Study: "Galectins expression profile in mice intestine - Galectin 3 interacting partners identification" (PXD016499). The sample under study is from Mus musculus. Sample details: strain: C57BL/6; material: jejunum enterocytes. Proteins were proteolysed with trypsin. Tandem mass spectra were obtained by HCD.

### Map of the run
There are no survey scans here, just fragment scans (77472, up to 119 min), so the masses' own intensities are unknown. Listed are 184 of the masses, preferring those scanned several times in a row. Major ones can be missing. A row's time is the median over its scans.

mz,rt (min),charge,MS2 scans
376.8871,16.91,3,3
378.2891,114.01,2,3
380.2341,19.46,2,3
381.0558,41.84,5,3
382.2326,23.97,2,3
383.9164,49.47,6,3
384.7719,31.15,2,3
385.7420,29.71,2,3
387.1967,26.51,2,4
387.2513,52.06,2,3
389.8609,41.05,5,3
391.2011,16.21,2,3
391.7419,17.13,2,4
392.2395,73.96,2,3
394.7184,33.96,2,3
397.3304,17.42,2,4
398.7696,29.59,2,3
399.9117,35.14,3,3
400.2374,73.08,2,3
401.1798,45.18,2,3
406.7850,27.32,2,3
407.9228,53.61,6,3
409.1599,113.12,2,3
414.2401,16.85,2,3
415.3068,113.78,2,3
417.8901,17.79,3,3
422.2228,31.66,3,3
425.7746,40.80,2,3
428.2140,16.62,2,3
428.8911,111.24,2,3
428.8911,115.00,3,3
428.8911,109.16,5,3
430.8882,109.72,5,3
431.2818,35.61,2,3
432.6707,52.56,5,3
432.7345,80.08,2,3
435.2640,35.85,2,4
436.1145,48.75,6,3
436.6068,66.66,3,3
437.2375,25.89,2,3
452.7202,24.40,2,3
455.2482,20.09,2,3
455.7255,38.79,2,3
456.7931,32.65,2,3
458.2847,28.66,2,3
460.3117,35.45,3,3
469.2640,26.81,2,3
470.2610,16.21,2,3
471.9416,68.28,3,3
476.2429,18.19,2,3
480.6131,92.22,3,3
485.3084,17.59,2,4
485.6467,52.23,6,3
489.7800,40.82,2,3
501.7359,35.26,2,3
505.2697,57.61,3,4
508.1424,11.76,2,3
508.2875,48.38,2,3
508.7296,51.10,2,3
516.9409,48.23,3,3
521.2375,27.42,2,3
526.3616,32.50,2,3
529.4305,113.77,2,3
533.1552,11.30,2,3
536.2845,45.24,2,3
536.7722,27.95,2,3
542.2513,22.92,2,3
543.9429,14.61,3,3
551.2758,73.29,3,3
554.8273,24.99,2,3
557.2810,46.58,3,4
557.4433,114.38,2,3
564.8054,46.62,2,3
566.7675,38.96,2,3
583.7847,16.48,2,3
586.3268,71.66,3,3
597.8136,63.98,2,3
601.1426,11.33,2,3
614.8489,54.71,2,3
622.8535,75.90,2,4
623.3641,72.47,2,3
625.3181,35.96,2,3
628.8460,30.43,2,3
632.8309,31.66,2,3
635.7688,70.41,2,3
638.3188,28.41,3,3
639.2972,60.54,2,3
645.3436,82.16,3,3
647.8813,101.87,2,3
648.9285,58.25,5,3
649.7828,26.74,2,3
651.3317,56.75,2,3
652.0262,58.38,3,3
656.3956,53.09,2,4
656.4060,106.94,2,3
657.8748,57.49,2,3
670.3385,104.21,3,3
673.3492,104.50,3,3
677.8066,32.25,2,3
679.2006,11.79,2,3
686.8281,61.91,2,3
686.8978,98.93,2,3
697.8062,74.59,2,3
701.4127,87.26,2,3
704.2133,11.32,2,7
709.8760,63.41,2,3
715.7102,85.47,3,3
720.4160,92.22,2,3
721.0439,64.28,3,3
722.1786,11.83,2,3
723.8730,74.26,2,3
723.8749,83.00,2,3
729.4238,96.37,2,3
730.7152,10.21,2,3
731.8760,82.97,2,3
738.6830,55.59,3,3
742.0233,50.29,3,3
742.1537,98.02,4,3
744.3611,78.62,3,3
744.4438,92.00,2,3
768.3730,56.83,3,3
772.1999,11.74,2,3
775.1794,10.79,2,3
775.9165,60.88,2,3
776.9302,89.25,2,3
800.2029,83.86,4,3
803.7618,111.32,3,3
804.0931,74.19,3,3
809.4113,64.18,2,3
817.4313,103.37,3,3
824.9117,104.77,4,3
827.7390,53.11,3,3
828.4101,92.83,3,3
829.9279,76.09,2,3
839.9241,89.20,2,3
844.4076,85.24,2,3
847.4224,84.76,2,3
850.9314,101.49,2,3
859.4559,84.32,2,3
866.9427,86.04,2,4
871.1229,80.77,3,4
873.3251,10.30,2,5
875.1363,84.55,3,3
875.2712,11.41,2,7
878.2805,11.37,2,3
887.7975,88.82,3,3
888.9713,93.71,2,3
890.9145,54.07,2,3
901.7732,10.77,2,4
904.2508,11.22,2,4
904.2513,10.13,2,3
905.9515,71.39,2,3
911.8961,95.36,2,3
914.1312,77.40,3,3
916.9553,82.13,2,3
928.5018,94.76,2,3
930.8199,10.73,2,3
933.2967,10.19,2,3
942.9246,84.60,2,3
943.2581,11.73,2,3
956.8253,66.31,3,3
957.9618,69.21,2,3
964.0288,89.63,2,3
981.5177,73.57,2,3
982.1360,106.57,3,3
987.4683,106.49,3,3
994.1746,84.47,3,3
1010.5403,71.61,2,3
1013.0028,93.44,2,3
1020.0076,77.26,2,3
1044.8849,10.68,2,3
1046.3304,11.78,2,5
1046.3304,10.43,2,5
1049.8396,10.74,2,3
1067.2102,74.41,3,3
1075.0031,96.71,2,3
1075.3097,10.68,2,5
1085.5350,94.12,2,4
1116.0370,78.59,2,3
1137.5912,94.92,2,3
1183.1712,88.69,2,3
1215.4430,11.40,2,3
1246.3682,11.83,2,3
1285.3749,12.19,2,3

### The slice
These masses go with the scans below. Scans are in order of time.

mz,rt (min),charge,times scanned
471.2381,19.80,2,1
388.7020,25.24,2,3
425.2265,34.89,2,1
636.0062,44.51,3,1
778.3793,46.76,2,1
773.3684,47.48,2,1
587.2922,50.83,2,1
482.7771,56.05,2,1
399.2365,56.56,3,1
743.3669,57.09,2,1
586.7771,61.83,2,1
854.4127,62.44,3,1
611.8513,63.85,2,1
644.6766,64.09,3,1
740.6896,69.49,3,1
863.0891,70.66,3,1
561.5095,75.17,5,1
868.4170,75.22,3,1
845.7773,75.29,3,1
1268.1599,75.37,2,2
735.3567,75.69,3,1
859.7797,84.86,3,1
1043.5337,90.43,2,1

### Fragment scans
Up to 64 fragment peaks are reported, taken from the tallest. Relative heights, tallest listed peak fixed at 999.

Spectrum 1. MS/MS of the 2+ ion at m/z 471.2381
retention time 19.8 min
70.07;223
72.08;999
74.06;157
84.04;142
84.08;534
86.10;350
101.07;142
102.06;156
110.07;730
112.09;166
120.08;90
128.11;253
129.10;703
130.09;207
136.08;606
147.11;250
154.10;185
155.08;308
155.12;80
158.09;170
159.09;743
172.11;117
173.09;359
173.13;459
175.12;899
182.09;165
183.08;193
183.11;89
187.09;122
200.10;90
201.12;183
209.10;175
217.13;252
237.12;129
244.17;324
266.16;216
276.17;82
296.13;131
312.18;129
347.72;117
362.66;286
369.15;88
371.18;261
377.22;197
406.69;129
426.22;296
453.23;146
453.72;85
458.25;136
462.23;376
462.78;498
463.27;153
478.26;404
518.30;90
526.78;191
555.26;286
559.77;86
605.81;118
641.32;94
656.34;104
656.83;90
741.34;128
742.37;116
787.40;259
Candidate peptides: {"QATYTTTR": "very strong, 99%"}
Peak labels:
74.06,immonium T
84.04,immonium Q-NH3
101.07,a1
112.09,immonium R-NH3
136.08,immonium Y
158.09,y1-NH3
172.11,a2
175.12,y1
182.09,b2-H2O
183.08,b2-NH3
200.10,b2
276.17,y2
377.22,y3
462.23,p-H2O²⁺
478.26,y4
641.32,y5
742.37,y6

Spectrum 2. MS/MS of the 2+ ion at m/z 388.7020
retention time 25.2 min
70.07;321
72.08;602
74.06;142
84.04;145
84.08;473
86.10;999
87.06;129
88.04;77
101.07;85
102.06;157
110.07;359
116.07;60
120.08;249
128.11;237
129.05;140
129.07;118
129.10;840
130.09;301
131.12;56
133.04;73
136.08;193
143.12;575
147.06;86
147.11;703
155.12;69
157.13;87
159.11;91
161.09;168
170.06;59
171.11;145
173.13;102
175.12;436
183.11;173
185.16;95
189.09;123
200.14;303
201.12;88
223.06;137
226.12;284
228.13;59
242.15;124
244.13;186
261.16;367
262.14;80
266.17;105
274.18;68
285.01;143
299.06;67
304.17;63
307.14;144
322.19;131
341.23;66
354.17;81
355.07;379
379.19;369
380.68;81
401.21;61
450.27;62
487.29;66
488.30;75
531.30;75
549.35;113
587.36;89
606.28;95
Candidate peptides: {"AVADIC(+57.02)K": "strong, 85%", "anything else": "very weak, 15%"}
Peak labels:
72.08,immonium V
84.08,immonium K-NH3
86.10,immonium L/I
88.04,immonium D
129.10,y1-H2O
130.09,y1-NH3
133.04,immonium C(cam)
143.12,a2
147.11,y1
171.11,b2
242.15,b3
307.14,y2

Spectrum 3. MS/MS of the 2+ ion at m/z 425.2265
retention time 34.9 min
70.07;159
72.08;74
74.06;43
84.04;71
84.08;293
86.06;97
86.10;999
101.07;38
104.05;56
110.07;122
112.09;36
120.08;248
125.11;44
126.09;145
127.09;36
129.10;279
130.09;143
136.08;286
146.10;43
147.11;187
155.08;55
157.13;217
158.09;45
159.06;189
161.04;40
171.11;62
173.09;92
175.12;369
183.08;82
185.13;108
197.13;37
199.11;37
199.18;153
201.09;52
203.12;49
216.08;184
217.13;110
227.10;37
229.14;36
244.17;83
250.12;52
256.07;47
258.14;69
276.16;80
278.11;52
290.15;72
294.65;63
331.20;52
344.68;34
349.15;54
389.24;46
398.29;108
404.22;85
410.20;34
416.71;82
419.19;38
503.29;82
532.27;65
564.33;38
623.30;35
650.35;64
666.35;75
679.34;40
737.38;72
Candidate peptides: no peptide assigned

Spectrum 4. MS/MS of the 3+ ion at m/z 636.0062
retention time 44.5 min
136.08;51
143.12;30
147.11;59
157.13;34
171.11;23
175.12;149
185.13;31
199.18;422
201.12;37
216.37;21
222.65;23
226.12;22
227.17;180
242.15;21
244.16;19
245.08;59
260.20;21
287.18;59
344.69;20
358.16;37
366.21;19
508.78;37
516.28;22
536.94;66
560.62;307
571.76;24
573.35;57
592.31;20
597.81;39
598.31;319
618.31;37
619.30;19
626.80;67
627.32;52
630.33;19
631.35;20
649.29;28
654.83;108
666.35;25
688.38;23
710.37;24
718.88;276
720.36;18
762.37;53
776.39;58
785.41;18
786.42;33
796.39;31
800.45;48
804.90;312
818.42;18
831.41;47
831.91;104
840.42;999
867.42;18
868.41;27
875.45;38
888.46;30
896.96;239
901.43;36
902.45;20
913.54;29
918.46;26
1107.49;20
Candidate peptides: {"ILAGDKNYITEDELRR": "very strong, 99%"}
Peak labels:
136.08,immonium Y
157.13,int(LA-CO)
175.12,y1
185.13,int(LA)
199.18,a2
222.65,y3²⁺
227.17,b2
242.15,int(LAG)
245.08,int(ED)
287.18,y4²⁺
344.69,y5²⁺
358.16,int(DEL)
516.28,y8²⁺
536.94,y13³⁺
560.62,y14³⁺
573.35,y4
597.81,y9²⁺
598.31,y15³⁺
630.33,p-NH3³⁺
654.83,y10²⁺
688.38,y5
718.88,y11²⁺
776.39,y12²⁺
796.39,y13-NH3²⁺
804.90,y13²⁺
831.41,y14-H2O²⁺
831.91,y14-NH3²⁺
840.42,y14²⁺
888.46,y15-NH3²⁺
896.96,y15²⁺
901.43,y7-NH3
918.46,y7

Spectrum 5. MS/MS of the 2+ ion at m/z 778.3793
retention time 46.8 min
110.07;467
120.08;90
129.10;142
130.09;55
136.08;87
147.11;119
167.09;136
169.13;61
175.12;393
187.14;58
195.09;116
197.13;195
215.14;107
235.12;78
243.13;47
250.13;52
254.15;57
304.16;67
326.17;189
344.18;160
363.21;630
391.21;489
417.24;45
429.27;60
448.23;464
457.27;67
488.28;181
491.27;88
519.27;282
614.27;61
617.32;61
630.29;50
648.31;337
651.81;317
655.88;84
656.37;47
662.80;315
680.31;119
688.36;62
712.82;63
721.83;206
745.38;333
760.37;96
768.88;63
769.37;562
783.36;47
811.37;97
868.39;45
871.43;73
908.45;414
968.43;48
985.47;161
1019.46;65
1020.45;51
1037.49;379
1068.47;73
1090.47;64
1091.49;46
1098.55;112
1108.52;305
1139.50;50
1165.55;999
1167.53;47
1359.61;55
Candidate peptides: {"(+26.02)-IGGHGAEYGAEALER": "moderate, 65%", "anything else": "very weak, 35%"}
Peak labels:
110.07,immonium H
136.08,immonium Y
167.09,int(GH-CO)
169.13,a2
175.12,y1
195.09,int(GH)
197.13,b2
215.14,int(LE-CO)
243.13,int(LE)
254.15,b3
304.16,y2
363.21,a4
391.21,b4
417.24,y3
448.23,b5
488.28,y4
491.27,a6
519.27,b6
617.32,y5
630.29,b7-H2O
648.31,b7
651.81,y12²⁺
680.31,y13²⁺
688.36,y6
745.38,y7
769.37,p-H2O²⁺
811.37,b8
868.39,b9
908.45,y8
1037.49,y9
1068.47,b11
1091.49,y10-NH3
1108.52,y10
1139.50,b12
1165.55,y11
1359.61,y13

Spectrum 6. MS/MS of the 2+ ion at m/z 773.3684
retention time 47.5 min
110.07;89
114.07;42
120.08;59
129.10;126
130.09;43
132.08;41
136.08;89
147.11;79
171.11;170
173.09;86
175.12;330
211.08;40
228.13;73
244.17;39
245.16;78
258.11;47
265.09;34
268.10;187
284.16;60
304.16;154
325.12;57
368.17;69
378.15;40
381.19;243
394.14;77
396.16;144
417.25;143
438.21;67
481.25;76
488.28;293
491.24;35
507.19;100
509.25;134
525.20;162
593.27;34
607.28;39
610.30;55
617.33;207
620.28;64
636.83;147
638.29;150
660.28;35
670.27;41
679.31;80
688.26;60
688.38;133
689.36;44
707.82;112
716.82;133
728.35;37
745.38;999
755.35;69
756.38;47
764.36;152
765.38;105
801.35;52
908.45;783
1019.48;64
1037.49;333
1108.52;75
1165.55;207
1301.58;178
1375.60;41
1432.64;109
Candidate peptides: {"IGGH(+15.99)GAEYGAEALER": "strong, 90%"}
Peak labels:
110.07,immonium H
136.08,immonium Y
171.11,b2
175.12,y1
211.08,int(GH(+15.99))
228.13,b3
258.11,int(GAE)
268.10,int(GGH(+15.99))
304.16,y2
325.12,int(GGH(+15.99)G)
381.19,b4
417.25,y3
438.21,b5
481.25,a6
488.28,y4
491.24,b6-H2O
509.25,b6
610.30,a7
617.33,y5
620.28,b7-H2O
638.29,b7
679.31,y13-H2O²⁺
707.82,y14-H2O²⁺
716.82,y14²⁺
745.38,y7
764.36,p-H2O²⁺
801.35,b8
908.45,y8
1019.48,y9-H2O
1037.49,y9
1108.52,y10
1165.55,y11
1301.58,y12-NH3
1432.64,y14

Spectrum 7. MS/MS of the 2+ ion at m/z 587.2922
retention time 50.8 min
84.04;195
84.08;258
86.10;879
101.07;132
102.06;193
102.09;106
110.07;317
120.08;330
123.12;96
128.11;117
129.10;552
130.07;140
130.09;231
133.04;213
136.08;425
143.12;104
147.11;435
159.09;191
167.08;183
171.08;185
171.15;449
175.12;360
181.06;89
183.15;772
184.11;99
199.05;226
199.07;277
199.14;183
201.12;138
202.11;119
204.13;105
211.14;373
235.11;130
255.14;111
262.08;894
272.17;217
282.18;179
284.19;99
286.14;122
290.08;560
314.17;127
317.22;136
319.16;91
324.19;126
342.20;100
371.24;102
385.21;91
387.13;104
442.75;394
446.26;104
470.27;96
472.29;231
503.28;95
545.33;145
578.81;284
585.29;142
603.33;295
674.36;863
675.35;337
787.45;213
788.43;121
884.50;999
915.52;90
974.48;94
Candidate peptides: {"C(+57.02)EPIAMTVPR": "very strong, 99%"}
Peak labels:
84.04,immonium E-H2O
86.10,immonium L/I
102.06,immonium E
133.04,a1
175.12,y1
255.14,y2-NH3
262.08,a2
272.17,y2
282.18,int(PIA)
290.08,b2
371.24,y3
387.13,b3
442.75,y8²⁺
472.29,y4
603.33,y5
674.36,y6
787.45,y7
884.50,y8

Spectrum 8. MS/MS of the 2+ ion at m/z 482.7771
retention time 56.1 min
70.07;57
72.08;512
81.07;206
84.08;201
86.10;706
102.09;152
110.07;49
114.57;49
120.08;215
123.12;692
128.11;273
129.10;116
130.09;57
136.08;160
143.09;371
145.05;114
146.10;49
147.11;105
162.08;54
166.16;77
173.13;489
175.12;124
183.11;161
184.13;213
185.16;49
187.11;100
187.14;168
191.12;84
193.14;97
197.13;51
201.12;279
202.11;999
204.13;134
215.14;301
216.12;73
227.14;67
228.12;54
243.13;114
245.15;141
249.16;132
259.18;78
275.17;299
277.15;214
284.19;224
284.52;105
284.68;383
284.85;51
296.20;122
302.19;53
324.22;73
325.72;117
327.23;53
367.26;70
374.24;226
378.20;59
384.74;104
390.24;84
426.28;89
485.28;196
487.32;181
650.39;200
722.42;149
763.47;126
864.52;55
Candidate peptides: {"LETSFLVR": "strong, 85%", "anything else": "very weak, 15%"}
Peak labels:
72.08,immonium V
86.10,immonium L/I
120.08,immonium F
175.12,y1
215.14,a2
243.13,b2
722.42,y6
Another precursor seems to contribute: VTLYIVAGK, 2+, precursor 482.30. Ions: y1 147.11, b2 201.12, y2 204.13, y3 275.17, y4 374.24, y5 487.32, y6 650.39, y7 763.47, y8 864.52

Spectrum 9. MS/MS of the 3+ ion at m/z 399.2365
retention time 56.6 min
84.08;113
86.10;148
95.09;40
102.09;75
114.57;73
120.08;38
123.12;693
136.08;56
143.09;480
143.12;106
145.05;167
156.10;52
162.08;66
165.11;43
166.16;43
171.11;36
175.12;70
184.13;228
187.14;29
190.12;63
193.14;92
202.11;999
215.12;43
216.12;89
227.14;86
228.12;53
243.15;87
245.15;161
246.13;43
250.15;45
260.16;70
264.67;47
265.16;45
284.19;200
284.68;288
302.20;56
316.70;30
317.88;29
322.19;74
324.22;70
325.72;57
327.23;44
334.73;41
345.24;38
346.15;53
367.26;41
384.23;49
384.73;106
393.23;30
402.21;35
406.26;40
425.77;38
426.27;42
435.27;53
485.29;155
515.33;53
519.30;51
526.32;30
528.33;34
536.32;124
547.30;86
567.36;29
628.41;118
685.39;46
Candidate peptides: {"IRNYLTIFR": "strong, 90%"}
Peak labels:
86.10,immonium L/I
120.08,immonium F
136.08,immonium Y
175.12,y1
322.19,y2
384.23,b3
393.23,p-H2O³⁺
435.27,y3
519.30,a4
536.32,y4
547.30,b4

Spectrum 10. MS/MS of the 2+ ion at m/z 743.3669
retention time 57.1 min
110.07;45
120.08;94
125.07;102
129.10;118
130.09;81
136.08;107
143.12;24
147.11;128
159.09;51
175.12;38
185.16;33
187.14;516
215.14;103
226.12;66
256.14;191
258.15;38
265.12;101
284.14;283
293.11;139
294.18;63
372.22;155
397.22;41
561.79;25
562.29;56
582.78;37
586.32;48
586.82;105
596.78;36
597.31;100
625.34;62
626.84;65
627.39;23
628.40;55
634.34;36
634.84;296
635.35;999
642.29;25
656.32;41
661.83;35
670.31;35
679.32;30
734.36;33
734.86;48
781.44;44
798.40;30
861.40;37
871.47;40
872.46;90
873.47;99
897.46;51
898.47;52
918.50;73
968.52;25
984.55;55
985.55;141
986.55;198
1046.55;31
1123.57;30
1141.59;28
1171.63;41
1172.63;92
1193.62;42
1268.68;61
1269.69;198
Candidate peptides: {"YEFQHRPSFFK": "very strong, 99%"}
Peak labels:
110.07,immonium H
120.08,immonium F
129.10,y1-H2O
130.09,y1-NH3
136.08,immonium Y
147.11,y1
265.12,a2
293.11,b2
294.18,y2
596.78,b9²⁺
597.31,y9²⁺
625.34,y5
661.83,y10²⁺
670.31,b10²⁺
734.36,p-H2O²⁺
734.86,p-NH3²⁺
781.44,y6
861.40,b6
918.50,y7
1046.55,y8
1193.62,y9

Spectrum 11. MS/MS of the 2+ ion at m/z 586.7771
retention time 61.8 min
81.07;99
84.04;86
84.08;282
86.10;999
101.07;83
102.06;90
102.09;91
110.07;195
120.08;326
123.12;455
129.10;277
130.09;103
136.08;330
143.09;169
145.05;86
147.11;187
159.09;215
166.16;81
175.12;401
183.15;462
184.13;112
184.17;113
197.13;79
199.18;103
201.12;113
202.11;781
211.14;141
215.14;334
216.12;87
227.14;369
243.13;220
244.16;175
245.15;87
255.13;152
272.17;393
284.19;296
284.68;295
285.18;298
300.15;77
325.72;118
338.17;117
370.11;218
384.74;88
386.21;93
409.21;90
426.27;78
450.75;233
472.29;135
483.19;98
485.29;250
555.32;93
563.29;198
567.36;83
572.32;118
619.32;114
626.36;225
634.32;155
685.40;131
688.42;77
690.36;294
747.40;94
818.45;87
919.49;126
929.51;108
Compared with scan 7, the neutral mass is about 1.03 Da lighter. Shared peaks include that scan's y1, y2 and y4.
Candidate peptides: {"C(+39.99)EPIAM(+15.99)TVPR": "moderate, 75%", "anything else": "very weak, 25%"}
Peak labels:
84.04,immonium E-H2O
86.10,immonium L/I
102.06,immonium E
175.12,y1
272.17,y2
370.11,b3
450.75,y8²⁺
472.29,y4
483.19,b4
555.32,y5-CH4SO
619.32,y5
626.36,y6-CH4SO
690.36,y6

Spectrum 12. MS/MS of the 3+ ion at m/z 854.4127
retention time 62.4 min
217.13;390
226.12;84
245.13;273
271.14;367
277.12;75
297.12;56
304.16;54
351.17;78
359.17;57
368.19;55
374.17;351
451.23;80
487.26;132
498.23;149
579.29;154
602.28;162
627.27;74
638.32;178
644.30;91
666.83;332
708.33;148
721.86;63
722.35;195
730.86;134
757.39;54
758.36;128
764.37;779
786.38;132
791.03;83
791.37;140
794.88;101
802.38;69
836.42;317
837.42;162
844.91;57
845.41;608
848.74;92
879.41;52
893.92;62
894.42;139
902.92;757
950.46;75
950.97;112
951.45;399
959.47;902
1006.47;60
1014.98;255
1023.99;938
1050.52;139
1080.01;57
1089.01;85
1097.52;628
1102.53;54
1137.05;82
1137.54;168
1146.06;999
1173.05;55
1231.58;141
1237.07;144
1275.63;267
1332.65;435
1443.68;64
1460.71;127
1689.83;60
Candidate peptides: {"VGNPFELDTQQGPQVDKEQFER": "very strong, 99%"}
Peak labels:
217.13,int(PF-CO)
226.12,y3²⁺
245.13,int(PF)
271.14,b3
277.12,int(FE)
304.16,y2
351.17,b4-NH3
359.17,int(NPF)
368.19,b4
374.17,int(PFE)
451.23,y3
498.23,b5-NH3
579.29,y4
602.28,int(PFELD)
627.27,b6-NH3
638.32,y10²⁺
644.30,b6
666.83,y11²⁺
708.33,y5
721.86,y12-H2O²⁺
722.35,y12-NH3²⁺
730.86,y12²⁺
757.39,b7
764.37,y19³⁺
786.38,y13-NH3²⁺
794.88,y13²⁺
802.38,y20³⁺
836.42,y6
845.41,y14²⁺
848.74,p-NH3³⁺
893.92,y15-H2O²⁺
894.42,y15-NH3²⁺
902.92,y15²⁺
950.46,y16-H2O²⁺
950.97,y16-H2O²⁺ iso1
951.45,y7
959.47,y16²⁺
1014.98,y17-H2O²⁺
1023.99,y17²⁺
1050.52,y8
1089.01,y18-NH3²⁺
1097.52,y18²⁺
1137.05,y19-H2O²⁺
1137.54,y19-NH3²⁺
1146.06,y19²⁺
1231.58,y21²⁺
1275.63,y10
1332.65,y11
1443.68,y12-NH3
1460.71,y12
1689.83,y14

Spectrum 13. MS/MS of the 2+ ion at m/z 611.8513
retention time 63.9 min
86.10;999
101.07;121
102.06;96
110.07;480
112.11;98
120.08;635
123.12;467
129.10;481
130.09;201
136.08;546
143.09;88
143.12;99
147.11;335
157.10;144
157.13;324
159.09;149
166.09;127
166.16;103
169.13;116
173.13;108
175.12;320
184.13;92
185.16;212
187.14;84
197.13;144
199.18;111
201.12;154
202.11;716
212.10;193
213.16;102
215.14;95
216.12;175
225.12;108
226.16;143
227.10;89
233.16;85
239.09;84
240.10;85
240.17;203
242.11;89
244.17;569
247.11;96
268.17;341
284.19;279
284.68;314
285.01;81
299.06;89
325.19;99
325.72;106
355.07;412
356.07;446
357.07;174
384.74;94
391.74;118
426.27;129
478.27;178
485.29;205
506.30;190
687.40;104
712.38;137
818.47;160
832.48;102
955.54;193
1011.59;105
Candidate peptides: {"(+26.02)-LQHGSILGFPK": "strong, 85%", "anything else": "very weak, 15%"}
Peak labels:
86.10,immonium L/I
101.07,immonium Q
110.07,immonium H
112.11,a1
120.08,immonium F
129.10,y1-H2O
130.09,y1-NH3
147.11,y1
226.16,y2-H2O
240.17,a2
244.17,y2
268.17,b2
478.27,y9²⁺
818.47,y8
955.54,y9

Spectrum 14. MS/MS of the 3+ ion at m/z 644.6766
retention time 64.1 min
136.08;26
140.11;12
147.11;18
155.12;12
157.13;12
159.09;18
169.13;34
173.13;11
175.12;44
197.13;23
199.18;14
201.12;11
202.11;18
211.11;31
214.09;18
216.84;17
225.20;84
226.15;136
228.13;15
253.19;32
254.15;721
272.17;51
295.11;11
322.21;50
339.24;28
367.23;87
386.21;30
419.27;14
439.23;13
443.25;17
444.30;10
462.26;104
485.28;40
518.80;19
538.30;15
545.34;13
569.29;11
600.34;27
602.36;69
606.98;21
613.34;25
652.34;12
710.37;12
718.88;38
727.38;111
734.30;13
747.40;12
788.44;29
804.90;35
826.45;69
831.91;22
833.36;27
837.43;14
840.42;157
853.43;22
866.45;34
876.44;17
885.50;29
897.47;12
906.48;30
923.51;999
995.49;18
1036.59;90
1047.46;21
Candidate peptides: {"(+26.02)-ILAGDKNYITEDELRR": "weak, 40%", "anything else": "weak, 60%"}
Peak labels:
136.08,immonium Y
140.11,b1
175.12,y1
225.20,a2
253.19,b2
710.37,y11-NH3²⁺
718.88,y11²⁺
804.90,y13²⁺
831.91,y14-NH3²⁺
840.42,y14²⁺

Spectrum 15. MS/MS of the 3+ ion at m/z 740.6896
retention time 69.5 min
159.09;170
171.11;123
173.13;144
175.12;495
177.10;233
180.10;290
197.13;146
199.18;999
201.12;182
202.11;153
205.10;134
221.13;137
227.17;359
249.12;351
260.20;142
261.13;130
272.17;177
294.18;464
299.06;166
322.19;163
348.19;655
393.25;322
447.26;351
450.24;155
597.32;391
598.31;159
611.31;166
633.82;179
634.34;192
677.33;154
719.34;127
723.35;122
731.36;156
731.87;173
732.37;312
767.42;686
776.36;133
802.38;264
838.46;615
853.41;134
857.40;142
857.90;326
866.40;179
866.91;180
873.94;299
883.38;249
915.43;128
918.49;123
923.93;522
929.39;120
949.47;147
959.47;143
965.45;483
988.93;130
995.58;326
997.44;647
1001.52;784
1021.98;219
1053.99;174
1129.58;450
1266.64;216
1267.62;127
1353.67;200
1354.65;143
Candidate peptides: {"ILM(+15.99)DQSYSHQYAGIFQFR": "very strong, 99%"}
Peak labels:
171.11,int(GI)
175.12,y1
199.18,a2
227.17,b2
261.13,int(LM(+15.99))
322.19,y2
450.24,y3
597.32,y4
633.82,y10²⁺
677.33,y11²⁺
767.42,y6
802.38,y13²⁺
838.46,y7
857.40,y14-H2O²⁺
857.90,y14-NH3²⁺
923.93,y15²⁺
965.45,y16-CH4SO²⁺
988.93,y16-NH3²⁺
997.44,y16²⁺
1001.52,y8
1021.98,y17-CH4SO²⁺
1053.99,y17²⁺
1129.58,y9
1266.64,y10
1353.67,y11

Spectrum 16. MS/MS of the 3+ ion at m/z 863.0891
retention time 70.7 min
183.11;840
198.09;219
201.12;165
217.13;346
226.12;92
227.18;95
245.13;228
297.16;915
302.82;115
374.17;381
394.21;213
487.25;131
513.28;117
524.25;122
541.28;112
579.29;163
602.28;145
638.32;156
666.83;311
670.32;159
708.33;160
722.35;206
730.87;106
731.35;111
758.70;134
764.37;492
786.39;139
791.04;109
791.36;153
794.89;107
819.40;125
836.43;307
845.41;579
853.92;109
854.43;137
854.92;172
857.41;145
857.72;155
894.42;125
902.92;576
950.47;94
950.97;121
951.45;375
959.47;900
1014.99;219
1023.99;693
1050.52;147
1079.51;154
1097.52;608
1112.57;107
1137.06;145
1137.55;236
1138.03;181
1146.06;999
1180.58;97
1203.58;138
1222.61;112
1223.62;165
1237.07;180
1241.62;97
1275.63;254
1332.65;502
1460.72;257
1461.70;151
Relative to scan 12, the neutral mass is about 26.03 Da heavier. The peaks in common include scan 12's y13²⁺, y14²⁺, y15²⁺, y16²⁺, y17²⁺, y18²⁺, y19²⁺ and y19³⁺. Moved by the same mass: scan 12's b4 to 394.21, b6 to 670.32.
Candidate peptides: {"(+26.02)-VGNPFELDTQQGPQVDKEQFER": "strong, 85%", "anything else": "very weak, 15%"}
Peak labels:
183.11,b2
217.13,int(PF-CO)
226.12,y3²⁺
245.13,int(PF)
297.16,b3
374.17,int(PFE)
394.21,b4
487.25,int(PFEL)
513.28,a5
524.25,b5-NH3
541.28,b5
579.29,y4
602.28,int(PFELD)
638.32,y10²⁺
666.83,y11²⁺
670.32,b6
708.33,y5
722.35,y12-NH3²⁺
730.87,y12²⁺
764.37,y19³⁺
794.89,y13²⁺
819.40,y6-NH3
836.43,y6
845.41,y14²⁺
857.41,p-NH3³⁺
894.42,y15-NH3²⁺
902.92,y15²⁺
950.47,y16-H2O²⁺
950.97,y16-H2O²⁺ iso1
951.45,y7
959.47,y16²⁺
1014.99,y17-H2O²⁺
1023.99,y17²⁺
1050.52,y8
1097.52,y18²⁺
1137.55,y19-NH3²⁺
1146.06,y19²⁺
1275.63,y10
1332.65,y11
1460.72,y12

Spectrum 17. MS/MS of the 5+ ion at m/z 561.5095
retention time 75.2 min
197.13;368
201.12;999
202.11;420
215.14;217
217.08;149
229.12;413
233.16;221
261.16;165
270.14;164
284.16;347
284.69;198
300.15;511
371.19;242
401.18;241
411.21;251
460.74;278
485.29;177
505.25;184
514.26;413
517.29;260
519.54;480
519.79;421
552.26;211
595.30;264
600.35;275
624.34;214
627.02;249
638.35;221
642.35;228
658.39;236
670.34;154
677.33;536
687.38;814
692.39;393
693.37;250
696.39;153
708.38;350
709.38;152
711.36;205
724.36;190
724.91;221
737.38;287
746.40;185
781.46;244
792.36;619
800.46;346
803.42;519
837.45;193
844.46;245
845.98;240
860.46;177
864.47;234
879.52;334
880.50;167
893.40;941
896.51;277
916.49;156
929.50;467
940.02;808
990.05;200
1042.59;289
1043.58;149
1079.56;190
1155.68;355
Candidate peptides: {"IGEIATGSPVSTELGHVLIEISSTHKK": "very strong, 99%"}
Peak labels:
300.15,b3
371.19,int(GEIA)
600.35,y5
624.34,b7-H2O
627.02,y17³⁺
642.35,b7
670.34,y6-NH3
687.38,y6
692.39,y19³⁺
711.36,b8-H2O
724.91,y13²⁺
781.46,y14²⁺
800.46,y7
845.98,y15²⁺
896.51,y16²⁺
929.50,y8
940.02,y17²⁺
1042.59,y9
1155.68,y10

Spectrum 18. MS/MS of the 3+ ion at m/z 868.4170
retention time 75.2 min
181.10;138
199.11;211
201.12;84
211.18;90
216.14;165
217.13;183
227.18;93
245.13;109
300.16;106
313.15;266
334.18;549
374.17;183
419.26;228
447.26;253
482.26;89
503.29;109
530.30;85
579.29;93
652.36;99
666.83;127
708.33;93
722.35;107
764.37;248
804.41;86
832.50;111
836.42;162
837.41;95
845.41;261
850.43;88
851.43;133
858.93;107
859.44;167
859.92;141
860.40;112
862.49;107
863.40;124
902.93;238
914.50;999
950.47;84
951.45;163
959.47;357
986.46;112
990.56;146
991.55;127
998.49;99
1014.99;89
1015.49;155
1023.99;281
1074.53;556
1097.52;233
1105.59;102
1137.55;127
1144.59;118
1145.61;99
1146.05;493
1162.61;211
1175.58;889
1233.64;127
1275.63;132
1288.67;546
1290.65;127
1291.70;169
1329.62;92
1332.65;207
Compared with scan 12, this peptide measures about 42.01 Da heavier. The peaks in common include that scan's y11²⁺, y14²⁺, y15²⁺, y16²⁺, y17²⁺, y18²⁺, y19²⁺ and y19³⁺. Moved by the same mass: that scan's b3 to 313.15.
Candidate peptides: {"(+42.01)-VGNPFELDTQQGPQVDKEQFER": "moderate, 80%", "anything else": "very weak, 20%"}
Peak labels:
181.10,b2-H2O
199.11,b2
313.15,b3
374.17,int(PFE)
579.29,y4
666.83,y11²⁺
708.33,y5
722.35,y12-NH3²⁺
764.37,y19³⁺
836.42,y6
845.41,y14²⁺
902.93,y15²⁺
950.47,y16-H2O²⁺
951.45,y7
959.47,y16²⁺
1014.99,y17-H2O²⁺
1015.49,b9
1023.99,y17²⁺
1097.52,y18²⁺
1137.55,y19-NH3²⁺
1146.05,y19²⁺
1275.63,y10
1332.65,y11

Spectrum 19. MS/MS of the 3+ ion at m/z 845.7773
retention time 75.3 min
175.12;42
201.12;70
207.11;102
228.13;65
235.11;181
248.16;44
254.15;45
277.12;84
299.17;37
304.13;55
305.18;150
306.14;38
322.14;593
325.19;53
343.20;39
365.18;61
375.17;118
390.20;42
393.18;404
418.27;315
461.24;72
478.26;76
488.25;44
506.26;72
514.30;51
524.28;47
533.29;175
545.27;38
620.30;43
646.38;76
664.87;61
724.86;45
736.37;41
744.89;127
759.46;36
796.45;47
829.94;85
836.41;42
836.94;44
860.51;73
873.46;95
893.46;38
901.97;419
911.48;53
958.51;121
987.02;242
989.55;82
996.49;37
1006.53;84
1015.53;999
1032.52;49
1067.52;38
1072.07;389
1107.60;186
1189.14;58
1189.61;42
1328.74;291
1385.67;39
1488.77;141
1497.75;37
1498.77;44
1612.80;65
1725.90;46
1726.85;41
Candidate peptides: {"SAYALGGLGSGIC(+57.02)PNKETLIDLGTK": "very strong, 99%"}
Peak labels:
201.12,y4-NH3²⁺
207.11,int(AY-CO)
228.13,int(LGG)
235.11,int(AY)
248.16,y2
299.17,int(ALGG)
304.13,b3-H2O
305.18,y3
306.14,int(AYA)
322.14,b3
365.18,a4
375.17,b4-H2O
393.18,b4
418.27,y4
478.26,a5
488.25,b5-H2O
506.26,b5
533.29,y5
545.27,b6-H2O
620.30,b7
646.38,y6
664.87,y12²⁺
736.37,y13-NH3²⁺
744.89,y13²⁺
759.46,y7
829.94,y15²⁺
860.51,y8
873.46,y16²⁺
893.46,y17-NH3²⁺
901.97,y17²⁺
958.51,y18²⁺
987.02,y19²⁺
989.55,y9
1006.53,y20-H2O²⁺
1015.53,y20²⁺
1072.07,y21²⁺
1107.60,y22²⁺
1328.74,y12
1488.77,y13

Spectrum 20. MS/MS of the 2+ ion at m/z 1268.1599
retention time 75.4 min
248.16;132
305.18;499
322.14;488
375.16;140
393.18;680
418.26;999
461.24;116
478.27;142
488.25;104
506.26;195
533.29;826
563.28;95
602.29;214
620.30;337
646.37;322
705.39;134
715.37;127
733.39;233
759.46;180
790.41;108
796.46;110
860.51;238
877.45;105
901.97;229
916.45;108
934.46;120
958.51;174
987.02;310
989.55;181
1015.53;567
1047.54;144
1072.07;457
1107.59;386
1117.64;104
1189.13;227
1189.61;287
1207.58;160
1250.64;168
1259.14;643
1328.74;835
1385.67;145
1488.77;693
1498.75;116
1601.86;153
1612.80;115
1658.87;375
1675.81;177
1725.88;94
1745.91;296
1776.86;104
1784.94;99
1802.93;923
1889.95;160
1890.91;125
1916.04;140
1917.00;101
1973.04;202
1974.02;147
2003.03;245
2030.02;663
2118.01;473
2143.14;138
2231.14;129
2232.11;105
Same neutral mass as scan 19, at another charge and at about the same time. Recurring here: that scan's y12, y13, y17²⁺, y18²⁺, y19²⁺, y20²⁺, y21²⁺ and y22²⁺.
Candidate peptides: {"SAYALGGLGSGIC(+57.02)PNKETLIDLGTK": "very strong, 99%"}
Peak labels:
248.16,y2
305.18,y3
322.14,b3
375.16,b4-H2O
393.18,b4
418.26,y4
478.27,a5
488.25,b5-H2O
506.26,b5
533.29,y5
563.28,b6
602.29,b7-H2O
620.30,b7
646.37,y6
705.39,a8
715.37,b8-H2O
733.39,b8
759.46,y7
790.41,b9
860.51,y8
877.45,b10
901.97,y17²⁺
916.45,b11-H2O
934.46,b11
958.51,y18²⁺
987.02,y19²⁺
989.55,y9
1015.53,y20²⁺
1047.54,b12
1072.07,y21²⁺
1107.59,y22²⁺
1117.64,y10
1189.13,y23²⁺
1207.58,b13
1259.14,p-H2O²⁺
1328.74,y12
1488.77,y13
1601.86,y14
1658.87,y15
1675.81,b17
1745.91,y16
1776.86,b18
1784.94,y17-H2O
1802.93,y17
1889.95,b19
1973.04,y19
2003.03,b20
2143.14,y21
2231.14,b22

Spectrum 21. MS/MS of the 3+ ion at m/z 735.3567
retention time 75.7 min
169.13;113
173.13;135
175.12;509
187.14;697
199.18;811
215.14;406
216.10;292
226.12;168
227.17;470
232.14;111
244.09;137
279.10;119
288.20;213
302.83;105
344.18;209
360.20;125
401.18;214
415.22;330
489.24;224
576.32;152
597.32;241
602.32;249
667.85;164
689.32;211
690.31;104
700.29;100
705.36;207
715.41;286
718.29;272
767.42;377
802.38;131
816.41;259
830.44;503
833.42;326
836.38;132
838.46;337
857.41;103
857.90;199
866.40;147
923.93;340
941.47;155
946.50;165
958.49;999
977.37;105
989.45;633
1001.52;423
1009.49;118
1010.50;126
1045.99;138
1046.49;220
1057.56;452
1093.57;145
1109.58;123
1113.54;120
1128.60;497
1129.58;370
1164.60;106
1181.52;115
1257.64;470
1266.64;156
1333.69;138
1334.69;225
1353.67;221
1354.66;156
Compared with scan 15, this peptide measures about 16.00 Da lighter. The peaks in common include scan 15's y6, y7, y8, y9, y10, y11, y13²⁺ and y15²⁺. Moved by the same mass, divided by the ion's charge: scan 15's y16²⁺ to 989.45, y17²⁺ to 1045.99.
Candidate peptides: {"ILMDQSYSHQYAGIFQFR": "very strong, 99%"}
Peak labels:
175.12,y1
199.18,a2
227.17,b2
597.32,y4
767.42,y6
802.38,y13²⁺
838.46,y7
857.41,y14-H2O²⁺
857.90,y14-NH3²⁺
866.40,y14²⁺
923.93,y15²⁺
989.45,y16²⁺
1001.52,y8
1045.99,y17²⁺
1046.49,y17²⁺ iso1
1129.58,y9
1266.64,y10
1353.67,y11

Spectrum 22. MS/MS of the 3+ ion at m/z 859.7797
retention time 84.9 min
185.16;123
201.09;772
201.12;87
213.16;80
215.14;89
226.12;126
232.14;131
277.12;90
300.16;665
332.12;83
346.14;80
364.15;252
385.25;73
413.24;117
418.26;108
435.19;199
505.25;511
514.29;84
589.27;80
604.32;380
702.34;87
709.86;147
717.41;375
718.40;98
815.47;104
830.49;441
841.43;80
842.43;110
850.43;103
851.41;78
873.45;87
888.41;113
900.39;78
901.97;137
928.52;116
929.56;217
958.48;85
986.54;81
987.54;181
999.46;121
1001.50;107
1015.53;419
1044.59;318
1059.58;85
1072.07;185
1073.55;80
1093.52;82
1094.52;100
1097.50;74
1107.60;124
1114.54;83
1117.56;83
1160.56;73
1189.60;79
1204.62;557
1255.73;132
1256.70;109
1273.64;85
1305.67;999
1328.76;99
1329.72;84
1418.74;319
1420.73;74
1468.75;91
Candidate peptides: {"(+42.01)-SAYALGGLGSGIC(+57.02)PNKETLIDLGTK": "very weak, 25%", "anything else": "moderate, 75%"}
Peak labels:
201.09,b2
201.12,y4-NH3²⁺
346.14,b3-H2O
364.15,b3
418.26,y4
435.19,b4
873.45,y16²⁺
901.97,y17²⁺
1015.53,y20²⁺
1072.07,y21²⁺
1107.60,y22²⁺
1328.76,y12

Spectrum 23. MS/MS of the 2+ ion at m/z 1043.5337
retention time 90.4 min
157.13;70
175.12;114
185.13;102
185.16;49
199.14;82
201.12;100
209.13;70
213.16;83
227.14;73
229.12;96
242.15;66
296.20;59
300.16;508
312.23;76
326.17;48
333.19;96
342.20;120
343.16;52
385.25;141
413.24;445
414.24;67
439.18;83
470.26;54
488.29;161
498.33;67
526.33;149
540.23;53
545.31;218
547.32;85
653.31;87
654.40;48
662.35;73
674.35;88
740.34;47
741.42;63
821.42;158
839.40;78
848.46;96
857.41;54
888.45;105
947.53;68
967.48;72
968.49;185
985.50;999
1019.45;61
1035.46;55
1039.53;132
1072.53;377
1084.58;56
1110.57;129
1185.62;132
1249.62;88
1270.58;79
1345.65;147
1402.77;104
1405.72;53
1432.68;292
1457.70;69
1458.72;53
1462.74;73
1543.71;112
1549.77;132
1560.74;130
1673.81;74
Candidate peptides: {"AIDLLQSC(+57.02)LSPPEDTLWK": "very strong, 99%"}
Peak labels:
157.13,a2
185.13,b2
201.12,int(LS)
229.12,int(ID)
242.15,int(LQ)
300.16,b3
333.19,y2
342.20,int(IDL)
385.25,a4
413.24,b4
439.18,int(PPED)
470.26,int(DLLQ)
498.33,a5
526.33,b5
547.32,y4
653.31,int(PPEDTL)
662.35,y5
888.45,y7
967.48,y8-H2O
985.50,y8
1072.53,y9
1185.62,y10
1345.65,y11
1432.68,y12
1543.71,y13-NH3
1560.74,y13
1673.81,y14

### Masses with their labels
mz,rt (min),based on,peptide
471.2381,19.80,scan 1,QATYTTTR
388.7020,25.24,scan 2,AVADIC(+57.02)K
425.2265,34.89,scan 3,no label
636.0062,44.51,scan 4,ILAGDKNYITEDELRR
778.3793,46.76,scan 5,(+26.02)-IGGHGAEYGAEALER (uncertain)
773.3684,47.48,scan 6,IGGH(+15.99)GAEYGAEALER
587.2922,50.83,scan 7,C(+57.02)EPIAMTVPR
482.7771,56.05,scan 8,LETSFLVR
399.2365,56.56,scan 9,IRNYLTIFR
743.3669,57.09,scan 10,YEFQHRPSFFK
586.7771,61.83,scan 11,C(+39.99)EPIAM(+15.99)TVPR (uncertain)
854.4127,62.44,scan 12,VGNPFELDTQQGPQVDKEQFER
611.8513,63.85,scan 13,(+26.02)-LQHGSILGFPK
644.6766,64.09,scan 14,(+26.02)-ILAGDKNYITEDELRR (only a guess)
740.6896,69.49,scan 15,ILM(+15.99)DQSYSHQYAGIFQFR
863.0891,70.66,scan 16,(+26.02)-VGNPFELDTQQGPQVDKEQFER
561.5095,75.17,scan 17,IGEIATGSPVSTELGHVLIEISSTHKK
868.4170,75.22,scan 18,(+42.01)-VGNPFELDTQQGPQVDKEQFER (uncertain)
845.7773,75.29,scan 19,SAYALGGLGSGIC(+57.02)PNKETLIDLGTK
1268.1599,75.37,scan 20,SAYALGGLGSGIC(+57.02)PNKETLIDLGTK
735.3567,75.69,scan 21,ILMDQSYSHQYAGIFQFR
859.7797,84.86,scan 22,(+42.01)-SAYALGGLGSGIC(+57.02)PNKETLIDLGTK (only a guess)
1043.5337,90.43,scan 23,AIDLLQSC(+57.02)LSPPEDTLWK